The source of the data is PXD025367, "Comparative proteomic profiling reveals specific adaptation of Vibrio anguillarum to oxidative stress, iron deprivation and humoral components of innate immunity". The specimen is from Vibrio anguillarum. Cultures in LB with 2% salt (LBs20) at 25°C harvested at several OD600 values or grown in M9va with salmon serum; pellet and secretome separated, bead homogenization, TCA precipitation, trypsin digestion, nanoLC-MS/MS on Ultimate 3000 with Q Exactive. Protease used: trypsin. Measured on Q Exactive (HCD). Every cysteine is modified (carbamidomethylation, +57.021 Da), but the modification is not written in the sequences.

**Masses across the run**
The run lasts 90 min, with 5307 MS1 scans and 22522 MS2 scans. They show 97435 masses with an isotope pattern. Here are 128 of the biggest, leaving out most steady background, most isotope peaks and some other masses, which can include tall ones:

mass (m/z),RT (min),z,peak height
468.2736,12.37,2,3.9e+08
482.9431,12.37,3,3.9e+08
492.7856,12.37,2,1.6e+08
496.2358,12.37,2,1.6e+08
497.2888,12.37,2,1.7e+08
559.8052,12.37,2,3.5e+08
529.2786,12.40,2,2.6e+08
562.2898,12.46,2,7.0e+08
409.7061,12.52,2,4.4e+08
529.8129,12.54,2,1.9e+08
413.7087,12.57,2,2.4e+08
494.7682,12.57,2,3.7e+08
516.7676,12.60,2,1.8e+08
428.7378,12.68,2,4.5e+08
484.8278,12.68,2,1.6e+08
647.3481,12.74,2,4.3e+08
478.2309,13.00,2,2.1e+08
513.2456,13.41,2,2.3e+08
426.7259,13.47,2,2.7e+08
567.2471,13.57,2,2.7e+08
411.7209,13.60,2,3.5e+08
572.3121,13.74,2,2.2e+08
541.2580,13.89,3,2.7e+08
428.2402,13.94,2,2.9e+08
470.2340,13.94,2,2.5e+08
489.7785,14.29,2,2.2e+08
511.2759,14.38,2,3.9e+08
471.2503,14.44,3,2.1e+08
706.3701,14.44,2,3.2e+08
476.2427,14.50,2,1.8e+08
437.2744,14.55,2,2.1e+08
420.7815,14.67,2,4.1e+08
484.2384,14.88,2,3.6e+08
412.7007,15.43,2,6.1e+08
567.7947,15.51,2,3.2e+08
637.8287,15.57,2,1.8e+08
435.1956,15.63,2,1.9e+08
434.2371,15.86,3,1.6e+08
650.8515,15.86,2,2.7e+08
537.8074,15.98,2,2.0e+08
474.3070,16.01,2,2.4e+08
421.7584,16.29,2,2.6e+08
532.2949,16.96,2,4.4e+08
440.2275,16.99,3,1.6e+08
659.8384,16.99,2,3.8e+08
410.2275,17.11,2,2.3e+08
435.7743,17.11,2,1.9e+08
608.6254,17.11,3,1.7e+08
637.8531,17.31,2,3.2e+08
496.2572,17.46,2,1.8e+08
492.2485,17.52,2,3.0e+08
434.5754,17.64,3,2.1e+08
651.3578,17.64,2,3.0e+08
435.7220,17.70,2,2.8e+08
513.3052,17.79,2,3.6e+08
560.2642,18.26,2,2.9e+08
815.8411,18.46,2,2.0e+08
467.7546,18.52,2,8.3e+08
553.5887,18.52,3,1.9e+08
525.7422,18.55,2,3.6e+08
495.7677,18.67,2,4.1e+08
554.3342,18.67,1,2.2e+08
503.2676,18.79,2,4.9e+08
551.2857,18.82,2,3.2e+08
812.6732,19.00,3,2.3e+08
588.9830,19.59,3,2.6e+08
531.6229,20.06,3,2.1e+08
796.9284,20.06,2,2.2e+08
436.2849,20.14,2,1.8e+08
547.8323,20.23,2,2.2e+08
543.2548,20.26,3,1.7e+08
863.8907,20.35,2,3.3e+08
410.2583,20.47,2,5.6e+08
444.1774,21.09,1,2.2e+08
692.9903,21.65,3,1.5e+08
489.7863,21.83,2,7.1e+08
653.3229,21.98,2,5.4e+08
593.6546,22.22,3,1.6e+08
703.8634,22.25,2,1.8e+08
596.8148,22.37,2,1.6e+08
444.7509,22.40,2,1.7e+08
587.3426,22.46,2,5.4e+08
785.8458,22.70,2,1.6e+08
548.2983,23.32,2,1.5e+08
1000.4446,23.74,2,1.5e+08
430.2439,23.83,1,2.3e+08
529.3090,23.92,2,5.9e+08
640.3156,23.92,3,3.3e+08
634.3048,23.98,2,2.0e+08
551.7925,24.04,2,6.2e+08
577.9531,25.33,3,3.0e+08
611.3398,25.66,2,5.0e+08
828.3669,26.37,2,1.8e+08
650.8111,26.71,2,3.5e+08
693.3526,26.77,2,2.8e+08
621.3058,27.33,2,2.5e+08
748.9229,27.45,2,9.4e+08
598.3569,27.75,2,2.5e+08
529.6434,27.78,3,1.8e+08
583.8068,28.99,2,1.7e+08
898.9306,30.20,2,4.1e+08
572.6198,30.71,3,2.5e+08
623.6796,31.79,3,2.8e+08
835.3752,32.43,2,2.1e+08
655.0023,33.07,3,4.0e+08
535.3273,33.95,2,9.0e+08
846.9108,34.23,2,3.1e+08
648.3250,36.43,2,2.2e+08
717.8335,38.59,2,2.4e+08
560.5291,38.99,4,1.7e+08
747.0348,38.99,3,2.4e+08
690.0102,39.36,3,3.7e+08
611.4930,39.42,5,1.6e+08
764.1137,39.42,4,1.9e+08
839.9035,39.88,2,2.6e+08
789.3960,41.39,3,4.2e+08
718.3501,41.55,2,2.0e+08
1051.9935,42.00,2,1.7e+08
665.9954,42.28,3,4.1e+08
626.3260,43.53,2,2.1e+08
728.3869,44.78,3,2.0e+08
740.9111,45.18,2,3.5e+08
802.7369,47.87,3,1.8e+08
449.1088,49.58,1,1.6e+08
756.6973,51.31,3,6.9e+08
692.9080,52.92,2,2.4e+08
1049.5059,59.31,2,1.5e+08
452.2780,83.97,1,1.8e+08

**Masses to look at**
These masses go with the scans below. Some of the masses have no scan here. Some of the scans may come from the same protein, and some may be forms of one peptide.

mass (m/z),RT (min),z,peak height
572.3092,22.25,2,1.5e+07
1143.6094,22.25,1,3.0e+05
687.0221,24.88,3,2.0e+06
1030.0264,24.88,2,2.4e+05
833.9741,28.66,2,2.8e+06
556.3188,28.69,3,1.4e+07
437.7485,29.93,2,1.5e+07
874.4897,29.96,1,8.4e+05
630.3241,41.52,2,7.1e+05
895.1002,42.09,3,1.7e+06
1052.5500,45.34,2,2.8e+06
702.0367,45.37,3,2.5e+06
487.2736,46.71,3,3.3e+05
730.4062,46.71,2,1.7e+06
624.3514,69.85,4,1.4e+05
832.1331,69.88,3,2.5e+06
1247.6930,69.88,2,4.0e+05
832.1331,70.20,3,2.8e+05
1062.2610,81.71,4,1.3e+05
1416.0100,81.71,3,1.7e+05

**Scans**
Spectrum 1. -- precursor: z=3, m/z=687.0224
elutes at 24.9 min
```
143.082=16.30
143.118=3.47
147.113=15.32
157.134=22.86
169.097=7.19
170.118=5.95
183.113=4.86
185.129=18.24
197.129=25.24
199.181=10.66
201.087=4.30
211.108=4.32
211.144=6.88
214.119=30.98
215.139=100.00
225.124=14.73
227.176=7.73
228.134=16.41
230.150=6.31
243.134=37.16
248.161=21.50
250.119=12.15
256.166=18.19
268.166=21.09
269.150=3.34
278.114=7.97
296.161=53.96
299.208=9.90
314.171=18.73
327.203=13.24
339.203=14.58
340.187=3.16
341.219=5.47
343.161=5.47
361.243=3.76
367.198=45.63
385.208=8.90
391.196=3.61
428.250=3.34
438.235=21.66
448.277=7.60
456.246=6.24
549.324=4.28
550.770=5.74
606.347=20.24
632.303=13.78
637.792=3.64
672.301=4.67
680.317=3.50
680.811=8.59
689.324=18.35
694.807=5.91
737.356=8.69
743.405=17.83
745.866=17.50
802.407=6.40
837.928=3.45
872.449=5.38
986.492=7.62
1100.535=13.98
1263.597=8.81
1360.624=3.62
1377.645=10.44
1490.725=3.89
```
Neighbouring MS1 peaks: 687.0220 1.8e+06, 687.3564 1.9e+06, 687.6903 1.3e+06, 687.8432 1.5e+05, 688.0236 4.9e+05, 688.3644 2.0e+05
Peptide call: ELAAAILNYNNEHGTSLTK (prob. 99%)
Protein: H-NS histone family protein (EAY07_09405, A0AAW4AL05)
Assigned peaks: y1 (147.113) | y2 (248.161) | y3 (361.243) | y4 (448.277) | y5 (549.324) | y6 (606.347) | y7 (743.405) | y8 (872.449) | y9 (986.492) | y10 (1100.535) | y10(2+) (550.770) | y11 (1263.597) | y11(2+) (632.303) | y12 (1377.645) | y12(2+) (689.324) | y13 (1490.725) | y13(2+) (745.866) | y14(2+) (802.407) | y15(2+) (837.928) | b2 (243.134) | b3 (314.171) | b4 (385.208) | b5 (456.246) | y2-H2O (230.150) | y12-NH3 (1360.624) | y12-H2O(2+) (680.317) | y12-NH3(2+) (680.811) | y13-NH3(2+) (737.356) | b2-H2O (225.124) | b3-H2O (296.161) | b4-H2O (367.198) | b5-H2O (438.235) | a2 (215.139) | a5 (428.250) | int. AA (143.082) | int. LA-CO (157.134) | int. LA (185.129) | int. IL-CO (199.181) | int. AAA (214.119) | int. IL (227.176) | int. LN (228.134) | int. NY-CO (250.119) | int. LAA (256.166) | int. NY (278.114) | int. LAAA (327.203) | int. ILN (341.219) | int. LNY (391.196)

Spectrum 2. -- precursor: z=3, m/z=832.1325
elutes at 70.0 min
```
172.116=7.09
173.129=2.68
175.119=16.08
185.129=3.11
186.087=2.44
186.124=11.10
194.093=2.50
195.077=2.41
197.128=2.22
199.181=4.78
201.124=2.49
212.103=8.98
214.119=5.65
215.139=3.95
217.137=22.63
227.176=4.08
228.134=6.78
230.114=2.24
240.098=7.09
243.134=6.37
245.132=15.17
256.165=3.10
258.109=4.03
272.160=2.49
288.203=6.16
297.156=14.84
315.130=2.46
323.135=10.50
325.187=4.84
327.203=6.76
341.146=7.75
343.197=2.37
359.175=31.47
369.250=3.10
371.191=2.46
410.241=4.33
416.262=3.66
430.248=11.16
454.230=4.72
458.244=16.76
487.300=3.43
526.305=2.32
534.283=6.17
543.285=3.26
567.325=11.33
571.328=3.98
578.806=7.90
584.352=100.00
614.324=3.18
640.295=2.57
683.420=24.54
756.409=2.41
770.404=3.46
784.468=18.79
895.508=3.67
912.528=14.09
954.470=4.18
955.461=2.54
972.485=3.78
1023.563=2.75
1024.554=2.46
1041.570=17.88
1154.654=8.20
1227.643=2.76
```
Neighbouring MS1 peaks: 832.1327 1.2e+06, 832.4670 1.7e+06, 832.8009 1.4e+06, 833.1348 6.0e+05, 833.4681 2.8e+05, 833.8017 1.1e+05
Peptide call: MLNVINAESLAALIEQTVPAQIR (prob. 99%)
Protein: Glycine dehydrogenase (decarboxylating) (gcvP, A0AAW4AYF6)
Assigned peaks: y1 (175.119) | y2 (288.203) | y3 (416.262) | y4 (487.300) | y5 (584.352) | y6 (683.420) | y7 (784.468) | y8 (912.528) | y9 (1041.570) | y10 (1154.654) | b2 (245.132) | b3 (359.175) | b4 (458.244) | b5 (571.328) | b7 (756.409) | b9 (972.485) | b12 (1227.643) | y5-NH3 (567.325) | y8-NH3 (895.508) | y9-H2O (1023.563) | b9-H2O (954.470) | b9-NH3 (955.461) | a2 (217.137) | a4 (430.248) | int. SL-CO (173.129) | int. LA (185.129) | int. NA (186.087) | int. NV-CO (186.124) | int. VP (197.128) | int. LI-CO (199.181) | int. SL (201.124) | int. QT-H2O (212.103) | int. NV (214.119) | int. IE-CO (215.139) | int. LI (227.176) | int. LN (228.134) | int. QT (230.114) | int. EQ-H2O (240.098) | int. IE (243.134) | int. LAA (256.165) | int. EQ (258.109) | int. SLA (272.160) | int. PAQ (297.156) | int. NAE (315.130) | int. LNV (327.203) | int. SLAA (343.197) | int. LAAL (369.250) | int. IEQ (371.191) | int. PAQI (410.241)

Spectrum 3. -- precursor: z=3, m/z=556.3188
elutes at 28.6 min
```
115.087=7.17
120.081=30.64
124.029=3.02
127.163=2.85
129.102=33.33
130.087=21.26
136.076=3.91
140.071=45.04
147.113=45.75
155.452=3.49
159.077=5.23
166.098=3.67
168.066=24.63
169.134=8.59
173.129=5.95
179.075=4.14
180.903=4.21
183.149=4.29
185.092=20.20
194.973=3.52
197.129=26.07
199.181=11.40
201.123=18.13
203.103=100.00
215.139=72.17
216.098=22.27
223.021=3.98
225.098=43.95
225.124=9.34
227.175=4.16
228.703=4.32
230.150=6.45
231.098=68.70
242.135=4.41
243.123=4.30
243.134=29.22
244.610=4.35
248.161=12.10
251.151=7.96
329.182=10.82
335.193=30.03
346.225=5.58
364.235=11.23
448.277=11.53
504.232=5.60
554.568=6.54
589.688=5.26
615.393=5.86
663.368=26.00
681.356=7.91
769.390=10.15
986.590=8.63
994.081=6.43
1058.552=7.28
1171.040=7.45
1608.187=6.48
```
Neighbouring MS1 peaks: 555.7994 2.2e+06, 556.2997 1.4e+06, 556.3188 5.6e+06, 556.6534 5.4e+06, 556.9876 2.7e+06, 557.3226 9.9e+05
Peptide call: TELLHSPLLSQLSTK (prob. 99%)
Protein: Glycine dehydrogenase (decarboxylating) (gcvP, A0AAW4AYF6)
Assigned peaks: y1 (147.113) | y2 (248.161) | y3 (335.193) | y4 (448.277) | y6 (663.368) | y9 (986.590) | b2 (231.098) | b6 (681.356) | y1-H2O (129.102) | y1-NH3 (130.087) | y2-H2O (230.150) | a2 (203.103) | int. LSQ (329.182) | int. LLH (364.235)

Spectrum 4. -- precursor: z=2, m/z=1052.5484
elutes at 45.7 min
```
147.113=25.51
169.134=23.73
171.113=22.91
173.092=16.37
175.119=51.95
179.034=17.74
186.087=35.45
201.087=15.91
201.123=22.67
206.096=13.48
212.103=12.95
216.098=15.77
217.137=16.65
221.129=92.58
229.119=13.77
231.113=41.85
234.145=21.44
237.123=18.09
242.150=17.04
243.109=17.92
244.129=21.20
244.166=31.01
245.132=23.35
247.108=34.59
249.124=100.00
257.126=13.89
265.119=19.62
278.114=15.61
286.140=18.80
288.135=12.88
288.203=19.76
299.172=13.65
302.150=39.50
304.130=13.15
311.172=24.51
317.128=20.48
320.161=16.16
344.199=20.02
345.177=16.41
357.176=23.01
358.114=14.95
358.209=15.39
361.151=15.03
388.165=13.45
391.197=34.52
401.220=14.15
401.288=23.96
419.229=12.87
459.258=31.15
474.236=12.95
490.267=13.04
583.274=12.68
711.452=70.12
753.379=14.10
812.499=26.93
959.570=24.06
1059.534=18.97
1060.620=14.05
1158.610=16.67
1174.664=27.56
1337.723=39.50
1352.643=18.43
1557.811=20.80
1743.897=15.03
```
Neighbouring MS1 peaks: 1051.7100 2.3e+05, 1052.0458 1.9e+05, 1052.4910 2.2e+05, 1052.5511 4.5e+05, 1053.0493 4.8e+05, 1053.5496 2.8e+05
Peptide call: TFIGQGYYNTFTPNVILR (prob. 99%)
Protein: Glycine dehydrogenase (decarboxylating) (gcvP, A0AAW4AYF6)
Assigned peaks: y1 (175.119) | y2 (288.203) | y3 (401.288) | y6 (711.452) | y7 (812.499) | y8 (959.570) | y9 (1060.620) | y10 (1174.664) | y11 (1337.723) | y13 (1557.811) | b2 (249.124) | b4 (419.229) | b2-H2O (231.113) | b3-H2O (344.199) | b4-H2O (401.220) | a2 (221.129) | int. GQG (243.109) | int. IGQ (299.172) | int. PNV (311.172)
Further peaks fit a co-eluting peptide: FTAAVDIQVVGDDLTVTNPK, 2+, precursor 1052.06. Ions: y1 (147.113) | y2 (244.166) | b3 (320.161) | y3 (358.209) | b4 (391.197) | y4 (459.258) | b5 (490.267) | y10 (1059.534)

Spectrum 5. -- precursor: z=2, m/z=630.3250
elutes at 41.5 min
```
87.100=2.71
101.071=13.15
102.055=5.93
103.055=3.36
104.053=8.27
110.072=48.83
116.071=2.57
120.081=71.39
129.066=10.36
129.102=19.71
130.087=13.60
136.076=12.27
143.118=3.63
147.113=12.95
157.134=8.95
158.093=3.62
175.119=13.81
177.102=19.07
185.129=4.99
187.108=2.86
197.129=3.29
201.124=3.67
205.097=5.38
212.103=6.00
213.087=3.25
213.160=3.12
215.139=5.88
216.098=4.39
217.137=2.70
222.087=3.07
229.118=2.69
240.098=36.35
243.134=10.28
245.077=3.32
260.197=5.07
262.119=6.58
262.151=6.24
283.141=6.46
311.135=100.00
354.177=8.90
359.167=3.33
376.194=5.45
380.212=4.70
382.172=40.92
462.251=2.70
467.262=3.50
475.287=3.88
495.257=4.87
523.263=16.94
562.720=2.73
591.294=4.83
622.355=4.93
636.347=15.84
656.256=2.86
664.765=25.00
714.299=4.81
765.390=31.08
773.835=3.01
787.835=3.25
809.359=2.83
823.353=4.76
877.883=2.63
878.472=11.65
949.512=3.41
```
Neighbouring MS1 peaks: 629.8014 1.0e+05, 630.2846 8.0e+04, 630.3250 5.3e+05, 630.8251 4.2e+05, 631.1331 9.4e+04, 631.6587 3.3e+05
Peptide call: [Gln->pyro-Glu]-QQAAIEIFNSR (prob. 99%)
Protein: H-NS histone family protein (EAY07_09405, A0AAW4AL05)
Assigned peaks: y1 (175.119) | y2 (262.151) | y3 (376.194) | y4 (523.263) | y5 (636.347) | y6 (765.390) | y7 (878.472) | y8 (949.512) | b2 (240.098) | b3 (311.135) | b4 (382.172) | b5 (495.257) | y1-NH3 (158.093) | y3-NH3 (359.167) | b2-H2O (222.087) | a2 (212.103) | a3 (283.141) | a4 (354.177) | a5 (467.262) | int. AI-CO (157.134) | int. AI (185.129) | int. IE-CO (215.139) | int. IE (243.134) | int. FN (262.119) | imm(Q) (101.071) | imm(E) (102.055) | imm(F) (120.081)

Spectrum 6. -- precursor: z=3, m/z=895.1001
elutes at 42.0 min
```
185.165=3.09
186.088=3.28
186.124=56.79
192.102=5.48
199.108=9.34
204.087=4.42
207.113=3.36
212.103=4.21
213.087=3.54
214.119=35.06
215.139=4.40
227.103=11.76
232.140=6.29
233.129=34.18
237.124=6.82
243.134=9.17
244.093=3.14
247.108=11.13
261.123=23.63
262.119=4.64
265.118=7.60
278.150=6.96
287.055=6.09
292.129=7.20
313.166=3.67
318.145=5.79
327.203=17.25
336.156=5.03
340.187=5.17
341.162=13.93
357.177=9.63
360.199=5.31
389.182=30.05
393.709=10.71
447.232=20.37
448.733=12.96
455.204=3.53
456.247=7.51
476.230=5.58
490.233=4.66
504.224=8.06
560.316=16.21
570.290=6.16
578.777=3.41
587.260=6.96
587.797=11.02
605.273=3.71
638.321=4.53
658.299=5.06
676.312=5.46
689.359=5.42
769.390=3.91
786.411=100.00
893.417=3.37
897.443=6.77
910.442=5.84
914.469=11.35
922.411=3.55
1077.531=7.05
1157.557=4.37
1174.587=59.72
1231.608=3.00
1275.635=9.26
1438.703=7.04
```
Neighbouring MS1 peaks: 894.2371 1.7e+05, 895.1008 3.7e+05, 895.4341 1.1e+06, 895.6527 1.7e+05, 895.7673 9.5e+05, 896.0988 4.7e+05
Peptide call: NVLENPGWYTAYTPYQPEISQGR (prob. 99%)
Protein: Glycine dehydrogenase (decarboxylating) (gcvP, A0AAW4AYF6)
Assigned peaks: y2 (232.140) | y3 (360.199) | y4 (447.232) | y5 (560.316) | y6 (689.359) | y7 (786.411) | y7(2+) (393.709) | y8 (914.469) | y9 (1077.531) | y10 (1174.587) | y10(2+) (587.797) | y11 (1275.635) | y11(2+) (638.321) | y12 (1438.703) | b2 (214.119) | b3 (327.203) | b4 (456.247) | b5 (570.290) | b8 (910.442) | y7-NH3 (769.390) | y8-NH3 (897.443) | y8-H2O(2+) (448.733) | y10-NH3 (1157.557) | b8-NH3 (893.417) | a2 (186.124) | int. QG (186.088) | int. TP (199.108) | int. NP (212.103) | int. LE-CO (215.139) | int. PE (227.103) | int. PY-CO (233.129) | int. YT-CO (237.124) | int. LE (243.134) | int. EN (244.093) | int. YT-H2O (247.108) | int. PY (261.123) | int. YT (265.118) | int. YQ (292.129) | int. YTA-H2O (318.145) | int. YTA (336.156) | int. PEI (340.187) | int. PGW (341.162) | int. LEN (357.177) | int. PYQ (389.182) | int. NPGW (455.204) | int. TPYQ (490.233) | int. PGWY (504.224) | int. PGWYT (605.273) | int. PGWYTA (676.312)

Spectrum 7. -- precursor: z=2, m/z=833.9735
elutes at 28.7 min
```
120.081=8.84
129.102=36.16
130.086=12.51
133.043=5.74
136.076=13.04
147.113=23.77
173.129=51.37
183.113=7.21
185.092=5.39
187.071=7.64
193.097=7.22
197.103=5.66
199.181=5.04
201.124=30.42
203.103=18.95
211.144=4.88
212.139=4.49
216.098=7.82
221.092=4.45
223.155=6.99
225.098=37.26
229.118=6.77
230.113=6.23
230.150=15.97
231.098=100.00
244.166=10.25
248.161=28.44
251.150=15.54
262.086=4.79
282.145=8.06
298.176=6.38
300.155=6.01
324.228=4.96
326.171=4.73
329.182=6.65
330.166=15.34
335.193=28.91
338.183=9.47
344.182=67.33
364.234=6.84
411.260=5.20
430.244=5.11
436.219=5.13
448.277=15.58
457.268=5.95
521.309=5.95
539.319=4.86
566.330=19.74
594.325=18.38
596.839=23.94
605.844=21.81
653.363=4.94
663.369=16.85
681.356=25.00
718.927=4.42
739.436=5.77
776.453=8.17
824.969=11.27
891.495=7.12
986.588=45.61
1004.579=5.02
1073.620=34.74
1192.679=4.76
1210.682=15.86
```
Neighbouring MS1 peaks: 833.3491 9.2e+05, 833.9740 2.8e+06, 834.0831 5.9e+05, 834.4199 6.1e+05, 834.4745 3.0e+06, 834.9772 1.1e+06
Same neutral mass as scan 3, in a different charge state and at about the same time. Recurring here: that scan's b2, b6, y1, y2, y3, y4, y6 and y9.
Peptide call: TELLHSPLLSQLSTK (prob. 99%)
Protein: Glycine dehydrogenase (decarboxylating) (gcvP, A0AAW4AYF6)
Assigned peaks: y1 (147.113) | y2 (248.161) | y3 (335.193) | y4 (448.277) | y6 (663.369) | y7 (776.453) | y9 (986.588) | y10 (1073.620) | y11 (1210.682) | y11(2+) (605.844) | y13(2+) (718.927) | b2 (231.098) | b3 (344.182) | b4 (457.268) | b5 (594.325) | b6 (681.356) | b8 (891.495) | b9 (1004.579) | y1-H2O (129.102) | y1-NH3 (130.086) | y2-H2O (230.150) | y11-H2O (1192.679) | y11-H2O(2+) (596.839) | b3-H2O (326.171) | a2 (203.103) | a5 (566.330) | a6 (653.363) | p-H2O(2+) (824.969) | int. LS-CO (173.129) | int. LS-H2O (183.113) | int. SP (185.092) | int. HS-CO (197.103) | int. LS (201.124) | int. PL (211.144) | int. SQ (216.098) | int. LH-CO (223.155) | int. HS (225.098) | int. LH (251.150) | int. SPL (298.176) | int. PLL (324.228) | int. LSQ (329.182) | int. LHS (338.183) | int. LLH (364.234) | int. SPLL (411.260) | int. PLLSQ (539.319)

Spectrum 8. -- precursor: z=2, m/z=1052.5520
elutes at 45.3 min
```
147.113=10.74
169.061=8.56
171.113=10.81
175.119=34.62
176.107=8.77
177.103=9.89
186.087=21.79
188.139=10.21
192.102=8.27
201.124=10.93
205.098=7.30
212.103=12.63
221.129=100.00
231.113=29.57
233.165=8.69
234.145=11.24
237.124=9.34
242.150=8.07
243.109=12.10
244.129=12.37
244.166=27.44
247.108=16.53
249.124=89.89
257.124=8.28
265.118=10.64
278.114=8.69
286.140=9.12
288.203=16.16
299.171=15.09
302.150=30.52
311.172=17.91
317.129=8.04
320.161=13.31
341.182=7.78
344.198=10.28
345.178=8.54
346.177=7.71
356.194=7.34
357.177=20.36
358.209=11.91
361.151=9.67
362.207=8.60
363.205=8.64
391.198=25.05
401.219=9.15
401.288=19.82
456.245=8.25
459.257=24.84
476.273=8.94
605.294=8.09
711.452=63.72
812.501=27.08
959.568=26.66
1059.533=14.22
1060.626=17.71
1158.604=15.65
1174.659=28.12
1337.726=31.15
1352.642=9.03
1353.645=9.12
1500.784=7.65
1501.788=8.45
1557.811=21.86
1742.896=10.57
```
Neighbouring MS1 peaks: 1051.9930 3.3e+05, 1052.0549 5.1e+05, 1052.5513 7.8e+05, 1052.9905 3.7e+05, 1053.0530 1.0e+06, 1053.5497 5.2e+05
The same precursor as scan 4 and at about the same time. The peaks in common include that scan's y2, y3, y6, y7, y8, y10, y11 and y13.
Peptide call: TFIGQGYYNTFTPNVILR (prob. 99%)
Protein: Glycine dehydrogenase (decarboxylating) (gcvP, A0AAW4AYF6)
Assigned peaks: y1 (175.119) | y2 (288.203) | y3 (401.288) | y6 (711.452) | y7 (812.501) | y8 (959.568) | y10 (1174.659) | y11 (1337.726) | y12 (1500.784) | y13 (1557.811) | y15 (1742.896) | b2 (249.124) | b3 (362.207) | b2-H2O (231.113) | b3-H2O (344.198) | b4-H2O (401.219) | a2 (221.129) | int. IG (171.113) | int. GQ (186.087) | int. PN (212.103) | int. GQG (243.109) | int. YN (278.114) | int. IGQ (299.171) | int. PNV (311.172) | int. FTP (346.177) | int. IGQG (356.194) | y12 M+1 (1501.788)

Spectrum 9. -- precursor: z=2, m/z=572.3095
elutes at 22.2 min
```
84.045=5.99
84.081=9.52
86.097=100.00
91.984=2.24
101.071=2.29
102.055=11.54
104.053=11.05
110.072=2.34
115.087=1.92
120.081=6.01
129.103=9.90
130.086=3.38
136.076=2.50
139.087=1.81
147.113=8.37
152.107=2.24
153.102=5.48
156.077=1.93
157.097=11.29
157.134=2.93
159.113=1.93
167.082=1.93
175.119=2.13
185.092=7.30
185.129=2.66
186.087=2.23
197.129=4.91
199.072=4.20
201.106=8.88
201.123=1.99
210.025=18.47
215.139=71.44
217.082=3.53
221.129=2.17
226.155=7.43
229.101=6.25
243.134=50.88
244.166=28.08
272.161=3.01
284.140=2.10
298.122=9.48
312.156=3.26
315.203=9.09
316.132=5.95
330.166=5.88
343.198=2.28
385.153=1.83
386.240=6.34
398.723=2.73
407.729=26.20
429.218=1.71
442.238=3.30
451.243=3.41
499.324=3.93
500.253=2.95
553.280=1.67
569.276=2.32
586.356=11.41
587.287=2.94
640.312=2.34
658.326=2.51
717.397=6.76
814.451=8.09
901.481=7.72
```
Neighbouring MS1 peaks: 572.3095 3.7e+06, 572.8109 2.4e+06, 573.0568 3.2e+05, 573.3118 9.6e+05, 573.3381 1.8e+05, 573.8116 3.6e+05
Peptide call: LESPMSLAAPK (prob. 99%)
Protein: Glycine dehydrogenase (decarboxylating) (gcvP, A0AAW4AYF6)
Assigned peaks: y1 (147.113) | y2 (244.166) | y3 (315.203) | y4 (386.240) | y5 (499.324) | y6 (586.356) | y7 (717.397) | y8 (814.451) | y8(2+) (407.729) | y9 (901.481) | y9(2+) (451.243) | b2 (243.134) | b3 (330.166) | y1-H2O (129.103) | y1-NH3 (130.086) | y2-H2O (226.155) | y8-H2O(2+) (398.723) | y9-H2O(2+) (442.238) | b3-H2O (312.156) | a2 (215.139) | int. SP-CO (157.097) | int. LA-CO (157.134) | int. SP-H2O (167.082) | int. SP (185.092) | int. LA (185.129) | int. ES-H2O (199.072) | int. PM-CO (201.106) | int. SL (201.123) | int. ES (217.082) | int. PM (229.101) | int. SLA (272.161) | int. SPM-H2O (298.122) | int. SPM (316.132) | int. SLAA (343.198) | int. PMSL (429.218) | int. PMSLA (500.253) | imm(E-H2O) (84.045) | imm(K-NH3) (84.081) | imm(L/I) (86.097) | imm(E) (102.055) | imm(M) (104.053)

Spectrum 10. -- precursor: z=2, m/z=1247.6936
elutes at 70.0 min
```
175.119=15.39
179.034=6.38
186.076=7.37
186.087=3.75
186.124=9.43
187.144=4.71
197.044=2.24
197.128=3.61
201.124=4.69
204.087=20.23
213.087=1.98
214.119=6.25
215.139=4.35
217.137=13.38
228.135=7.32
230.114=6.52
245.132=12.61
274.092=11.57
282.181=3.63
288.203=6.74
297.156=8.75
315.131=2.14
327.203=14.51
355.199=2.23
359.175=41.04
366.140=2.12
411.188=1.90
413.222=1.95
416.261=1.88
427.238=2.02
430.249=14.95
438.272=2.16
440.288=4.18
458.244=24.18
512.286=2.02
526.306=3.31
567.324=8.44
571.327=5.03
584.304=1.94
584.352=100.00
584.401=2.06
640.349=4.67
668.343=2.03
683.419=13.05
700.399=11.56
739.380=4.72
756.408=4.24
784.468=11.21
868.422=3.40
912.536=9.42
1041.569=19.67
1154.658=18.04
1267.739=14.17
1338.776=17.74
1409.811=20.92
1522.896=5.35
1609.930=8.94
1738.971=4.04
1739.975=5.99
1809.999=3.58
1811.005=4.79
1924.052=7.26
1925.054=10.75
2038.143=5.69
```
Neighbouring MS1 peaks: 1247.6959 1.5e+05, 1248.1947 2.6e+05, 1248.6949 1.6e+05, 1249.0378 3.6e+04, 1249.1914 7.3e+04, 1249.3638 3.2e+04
Same neutral mass as scan 2, in a different charge state and at about the same time. The peaks in common include that scan's y1, y2, y3, y5, y6, y7, y9 and y10.
Peptide call: MLNVINAESLAALIEQTVPAQIR (prob. 99%)
Protein: Glycine dehydrogenase (decarboxylating) (gcvP, A0AAW4AYF6)
Assigned peaks: y1 (175.119) | y2 (288.203) | y3 (416.261) | y5 (584.352) | y6 (683.419) | y7 (784.468) | y9 (1041.569) | y10 (1154.658) | y11 (1267.739) | y12 (1338.776) | y13 (1409.811) | y14 (1522.896) | y15 (1609.930) | y16 (1738.971) | y17 (1809.999) | y18 (1924.052) | b2 (245.132) | b3 (359.175) | b4 (458.244) | b5 (571.327) | b7 (756.408) | y5-NH3 (567.324) | b6-NH3 (668.343) | b7-NH3 (739.380) | b8-NH3 (868.422) | a2 (217.137) | a4 (430.249) | int. NA (186.087) | int. NV-CO (186.124) | int. VP (197.128) | int. SL (201.124) | int. NV (214.119) | int. LN (228.135) | int. QT (230.114) | int. PAQ (297.156) | int. NAE (315.131) | int. LNV (327.203) | int. LNVI (440.288) | y16 M+1 (1739.975) | y17 M+1 (1811.005) | y18 M+1 (1925.054)

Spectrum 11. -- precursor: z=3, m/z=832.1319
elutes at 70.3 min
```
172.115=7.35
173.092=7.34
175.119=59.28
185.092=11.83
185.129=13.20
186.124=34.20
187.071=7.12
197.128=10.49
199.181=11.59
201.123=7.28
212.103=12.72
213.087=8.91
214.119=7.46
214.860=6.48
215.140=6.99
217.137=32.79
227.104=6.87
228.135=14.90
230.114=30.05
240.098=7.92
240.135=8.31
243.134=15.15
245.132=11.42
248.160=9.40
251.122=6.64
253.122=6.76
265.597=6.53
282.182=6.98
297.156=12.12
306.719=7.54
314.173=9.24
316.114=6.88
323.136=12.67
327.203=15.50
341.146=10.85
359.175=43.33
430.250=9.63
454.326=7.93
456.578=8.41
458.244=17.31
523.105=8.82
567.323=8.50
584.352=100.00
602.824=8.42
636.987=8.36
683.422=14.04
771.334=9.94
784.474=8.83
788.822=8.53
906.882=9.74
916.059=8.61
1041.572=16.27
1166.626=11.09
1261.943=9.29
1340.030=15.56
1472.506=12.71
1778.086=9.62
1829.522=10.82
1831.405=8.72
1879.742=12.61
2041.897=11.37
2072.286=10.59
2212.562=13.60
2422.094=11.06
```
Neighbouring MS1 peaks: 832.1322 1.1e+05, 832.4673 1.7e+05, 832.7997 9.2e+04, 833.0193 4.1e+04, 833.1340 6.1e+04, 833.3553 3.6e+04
Same neutral mass as scan 10, in a different charge state and at about the same time. The peaks in common include scan 10's b2, b3, b4, y1, y5, y6, y7 and y9.
Peptide call: MLNVINAESLAALIEQTVPAQIR (prob. 90%)
Protein: Glycine dehydrogenase (decarboxylating) (gcvP, A0AAW4AYF6)
Assigned peaks: y1 (175.119) | y5 (584.352) | y6 (683.422) | y7 (784.474) | y9 (1041.572) | b2 (245.132) | b3 (359.175) | b4 (458.244) | y5-NH3 (567.323) | a2 (217.137) | a4 (430.250) | int. PAQ (297.156) | int. LNV (327.203)

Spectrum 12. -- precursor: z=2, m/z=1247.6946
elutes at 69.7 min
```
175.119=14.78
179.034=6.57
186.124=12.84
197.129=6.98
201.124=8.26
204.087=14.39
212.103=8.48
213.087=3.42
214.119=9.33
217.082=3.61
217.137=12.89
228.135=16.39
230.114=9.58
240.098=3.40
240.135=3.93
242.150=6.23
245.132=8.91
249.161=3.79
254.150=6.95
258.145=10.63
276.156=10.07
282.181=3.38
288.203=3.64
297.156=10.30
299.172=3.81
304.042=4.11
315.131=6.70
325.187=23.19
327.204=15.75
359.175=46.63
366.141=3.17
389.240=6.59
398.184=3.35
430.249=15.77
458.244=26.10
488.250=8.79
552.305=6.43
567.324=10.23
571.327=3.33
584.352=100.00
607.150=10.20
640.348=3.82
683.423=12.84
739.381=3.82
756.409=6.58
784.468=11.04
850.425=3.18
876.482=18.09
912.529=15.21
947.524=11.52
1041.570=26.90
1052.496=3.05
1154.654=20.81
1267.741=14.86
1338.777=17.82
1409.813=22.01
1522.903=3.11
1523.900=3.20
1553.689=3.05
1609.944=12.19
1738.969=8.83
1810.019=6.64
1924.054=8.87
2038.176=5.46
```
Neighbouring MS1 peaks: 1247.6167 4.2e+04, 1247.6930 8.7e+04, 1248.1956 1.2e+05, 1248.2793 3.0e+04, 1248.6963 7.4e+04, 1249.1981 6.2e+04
The same neutral mass as scan 11, at another charge. The peaks in common include that scan's b2, b3, b4, y1, y5, y6, y7 and y9.
Peptide call: MLNVINAESLAALIEQTVPAQIR (prob. 99%)
Protein: Glycine dehydrogenase (decarboxylating) (gcvP, A0AAW4AYF6)
Assigned peaks: y1 (175.119) | y2 (288.203) | y5 (584.352) | y6 (683.423) | y7 (784.468) | y8 (912.529) | y9 (1041.570) | y10 (1154.654) | y11 (1267.741) | y12 (1338.777) | y13 (1409.813) | y14 (1522.903) | y15 (1609.944) | y16 (1738.969) | y17 (1810.019) | y18 (1924.054) | b2 (245.132) | b3 (359.175) | b4 (458.244) | b5 (571.327) | b7 (756.409) | y5-NH3 (567.324) | b7-NH3 (739.381) | a2 (217.137) | a4 (430.249) | int. NV-CO (186.124) | int. VP (197.129) | int. SL (201.124) | int. QT-H2O (212.103) | int. NV (214.119) | int. ES (217.082) | int. LN (228.135) | int. QT (230.114) | int. QI (242.150) | int. PAQ (297.156) | int. INA (299.172) | int. NAE (315.131) | int. LNV (327.204) | y14 M+1 (1523.900)

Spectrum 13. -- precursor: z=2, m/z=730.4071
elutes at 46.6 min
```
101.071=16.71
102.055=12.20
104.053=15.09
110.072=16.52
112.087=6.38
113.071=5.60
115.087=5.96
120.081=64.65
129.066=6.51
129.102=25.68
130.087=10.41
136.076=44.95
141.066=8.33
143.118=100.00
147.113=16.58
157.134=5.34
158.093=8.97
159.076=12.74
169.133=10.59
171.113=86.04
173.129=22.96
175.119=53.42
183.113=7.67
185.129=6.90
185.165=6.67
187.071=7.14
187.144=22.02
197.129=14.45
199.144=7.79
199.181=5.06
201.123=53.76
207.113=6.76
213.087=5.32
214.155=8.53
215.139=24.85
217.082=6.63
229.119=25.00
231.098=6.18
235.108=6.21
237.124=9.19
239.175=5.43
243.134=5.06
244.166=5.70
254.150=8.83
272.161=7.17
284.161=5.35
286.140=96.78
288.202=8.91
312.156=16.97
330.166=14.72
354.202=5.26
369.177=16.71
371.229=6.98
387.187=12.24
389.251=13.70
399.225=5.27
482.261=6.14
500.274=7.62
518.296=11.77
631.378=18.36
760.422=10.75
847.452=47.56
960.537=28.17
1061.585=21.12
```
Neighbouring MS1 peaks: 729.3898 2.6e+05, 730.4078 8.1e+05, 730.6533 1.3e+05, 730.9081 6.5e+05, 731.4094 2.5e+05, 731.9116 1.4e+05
Peptide call: GLDLTLSELETLR (prob. 99%)
Protein: H-NS histone family protein (EAY07_09405, A0AAW4AL05)
Assigned peaks: y1 (175.119) | y2 (288.202) | y3 (389.251) | y4 (518.296) | y5 (631.378) | y6 (760.422) | y7 (847.452) | y8 (960.537) | y9 (1061.585) | b2 (171.113) | b3 (286.140) | b4 (399.225) | b5 (500.274) | y1-NH3 (158.093) | b5-H2O (482.261) | a2 (143.118) | a4 (371.229) | int. LS-CO (173.129) | int. LS-H2O (183.113) | int. LT-CO (187.144) | int. LT-H2O (197.129) | int. LS (201.123) | int. ET-H2O (213.087) | int. LT (215.139) | int. SE (217.082) | int. LD (229.119) | int. ET (231.098) | int. EL (243.134) | int. DLT-H2O (312.156) | int. DLT (330.166) | imm(E) (102.055) | imm(R-NH3) (112.087)

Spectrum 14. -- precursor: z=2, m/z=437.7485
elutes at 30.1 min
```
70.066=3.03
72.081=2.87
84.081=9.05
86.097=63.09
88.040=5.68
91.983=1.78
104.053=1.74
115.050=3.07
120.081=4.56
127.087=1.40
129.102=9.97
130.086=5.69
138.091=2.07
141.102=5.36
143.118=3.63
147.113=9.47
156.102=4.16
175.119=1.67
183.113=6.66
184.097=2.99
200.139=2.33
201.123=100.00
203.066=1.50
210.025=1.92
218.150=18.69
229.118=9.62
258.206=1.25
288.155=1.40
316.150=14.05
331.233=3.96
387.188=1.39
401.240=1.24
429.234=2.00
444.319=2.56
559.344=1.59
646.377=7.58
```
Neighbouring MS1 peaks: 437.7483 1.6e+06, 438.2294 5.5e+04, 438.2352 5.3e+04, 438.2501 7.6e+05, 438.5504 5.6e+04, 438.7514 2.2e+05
Peptide call: DLSDLIAK (prob. 90%)
Protein: Glycine dehydrogenase (decarboxylating) (gcvP, A0AAW4AYF6)
Assigned peaks: y1 (147.113) | y2 (218.150) | y3 (331.233) | y4 (444.319) | y5 (559.344) | y6 (646.377) | b2 (229.118) | b3 (316.150) | y1-H2O (129.102) | y1-NH3 (130.086) | y2-H2O (200.139) | a1 (88.040) | a2 (201.123) | a3 (288.155) | p-NH3(2+) (429.234) | int. SD (203.066) | imm(K-NH3) (84.081) | imm(L/I) (86.097)

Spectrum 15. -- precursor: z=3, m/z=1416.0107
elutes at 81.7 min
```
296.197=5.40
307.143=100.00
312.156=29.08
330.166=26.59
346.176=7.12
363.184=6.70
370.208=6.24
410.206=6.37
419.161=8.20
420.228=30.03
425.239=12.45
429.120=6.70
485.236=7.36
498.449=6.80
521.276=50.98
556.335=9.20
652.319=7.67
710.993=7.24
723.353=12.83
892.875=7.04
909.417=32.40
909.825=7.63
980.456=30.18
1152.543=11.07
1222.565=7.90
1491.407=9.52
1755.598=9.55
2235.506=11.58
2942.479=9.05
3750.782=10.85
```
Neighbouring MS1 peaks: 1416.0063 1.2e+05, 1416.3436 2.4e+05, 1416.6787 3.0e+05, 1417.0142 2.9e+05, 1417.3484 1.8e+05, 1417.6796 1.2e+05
Peptide call: LESLLNYQQMVMDLTAMDIANASLLDEATAAGEAMTLCK (prob. 90%)
Protein: Glycine dehydrogenase (decarboxylating) (gcvP, A0AAW4AYF6)
Assigned peaks: y2 (307.143) | y3 (420.228) | y4 (521.276) | y5 (652.319) | y6 (723.353) | y8 (909.417) | y9 (980.456) | y11 (1152.543) | b3 (330.166) | b5 (556.335) | b3-H2O (312.156) | b4-H2O (425.239) | int. IANA (370.208) | int. TAMD (419.161)

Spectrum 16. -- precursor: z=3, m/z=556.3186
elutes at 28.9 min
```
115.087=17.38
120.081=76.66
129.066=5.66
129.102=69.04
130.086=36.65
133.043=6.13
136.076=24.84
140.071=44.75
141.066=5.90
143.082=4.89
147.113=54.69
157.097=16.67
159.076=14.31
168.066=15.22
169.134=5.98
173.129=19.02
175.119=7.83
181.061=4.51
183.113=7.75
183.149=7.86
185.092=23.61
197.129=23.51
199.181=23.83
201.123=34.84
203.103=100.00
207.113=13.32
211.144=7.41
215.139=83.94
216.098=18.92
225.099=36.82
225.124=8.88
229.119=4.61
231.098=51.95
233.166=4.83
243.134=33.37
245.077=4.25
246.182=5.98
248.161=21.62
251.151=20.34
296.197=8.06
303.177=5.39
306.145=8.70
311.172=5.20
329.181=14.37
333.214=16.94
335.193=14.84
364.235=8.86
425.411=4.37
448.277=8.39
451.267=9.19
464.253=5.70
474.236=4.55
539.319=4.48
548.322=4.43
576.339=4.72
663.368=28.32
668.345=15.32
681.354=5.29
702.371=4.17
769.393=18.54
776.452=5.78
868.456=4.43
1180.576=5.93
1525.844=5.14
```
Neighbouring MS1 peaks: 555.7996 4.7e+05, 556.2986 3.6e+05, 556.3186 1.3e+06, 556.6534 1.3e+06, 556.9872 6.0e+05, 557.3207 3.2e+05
Same precursor as scan 3 and at about the same time. Shared peaks include that scan's b2, b6, y1, y2, y3, y4 and y6.
Peptide call: TELLHSPLLSQLSTK (prob. 99%)
Protein: Glycine dehydrogenase (decarboxylating) (gcvP, A0AAW4AYF6)
Assigned peaks: y1 (147.113) | y2 (248.161) | y3 (335.193) | y4 (448.277) | y5 (576.339) | y6 (663.368) | y7 (776.452) | b2 (231.098) | b6 (681.354) | y1-H2O (129.102) | y1-NH3 (130.086) | a2 (203.103) | int. LSQ-H2O (311.172) | int. LSQ (329.181) | int. LLH (364.235) | int. LLHS (451.267) | int. PLLSQ (539.319)

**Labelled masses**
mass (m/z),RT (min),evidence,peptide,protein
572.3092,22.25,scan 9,LESPMSLAAPK,gcvP
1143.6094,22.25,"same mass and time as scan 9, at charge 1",LESPMSLAAPK,gcvP
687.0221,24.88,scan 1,ELAAAILNYNNEHGTSLTK,H-NS histone family protein (A0AAW4AL05)
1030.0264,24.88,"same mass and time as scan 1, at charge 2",ELAAAILNYNNEHGTSLTK,H-NS histone family protein (A0AAW4AL05)
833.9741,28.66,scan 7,TELLHSPLLSQLSTK,gcvP
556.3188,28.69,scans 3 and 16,TELLHSPLLSQLSTK,gcvP
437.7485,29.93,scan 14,DLSDLIAK,gcvP
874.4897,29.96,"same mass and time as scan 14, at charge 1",DLSDLIAK,gcvP
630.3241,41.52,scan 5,[Gln->pyro-Glu]-QQAAIEIFNSR,H-NS histone family protein (A0AAW4AL05)
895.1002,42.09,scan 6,NVLENPGWYTAYTPYQPEISQGR,gcvP
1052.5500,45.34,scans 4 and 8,TFIGQGYYNTFTPNVILR,gcvP
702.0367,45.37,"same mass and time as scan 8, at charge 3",TFIGQGYYNTFTPNVILR,gcvP
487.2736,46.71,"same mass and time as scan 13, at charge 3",GLDLTLSELETLR,H-NS histone family protein (A0AAW4AL05)
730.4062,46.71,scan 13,GLDLTLSELETLR,H-NS histone family protein (A0AAW4AL05)
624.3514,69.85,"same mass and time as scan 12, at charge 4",MLNVINAESLAALIEQTVPAQIR,gcvP
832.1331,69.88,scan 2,MLNVINAESLAALIEQTVPAQIR,gcvP
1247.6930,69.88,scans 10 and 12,MLNVINAESLAALIEQTVPAQIR,gcvP
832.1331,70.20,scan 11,MLNVINAESLAALIEQTVPAQIR,gcvP
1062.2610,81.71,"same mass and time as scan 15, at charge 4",LESLLNYQQMVMDLTAMDIANASLLDEATAAGEAMTLCK,gcvP
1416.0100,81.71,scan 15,LESLLNYQQMVMDLTAMDIANASLLDEATAAGEAMTLCK,gcvP

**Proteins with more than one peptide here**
- Scans 1, 5 and 13: 3 peptides of H-NS histone family protein (EAY07_09405, A0AAW4AL05). These scans cover residues 7-17, 22-34 and 115-133 of its 146 residues.
- Scans 2, 3, 4, 6, 7, 8, 9, 10, 11, 12, 14, 15 and 16: 7 peptides of Glycine dehydrogenase (decarboxylating) (gcvP, A0AAW4AYF6). These scans cover residues 2-16, 34-67, 88-167 and 231-238 of its 959 residues.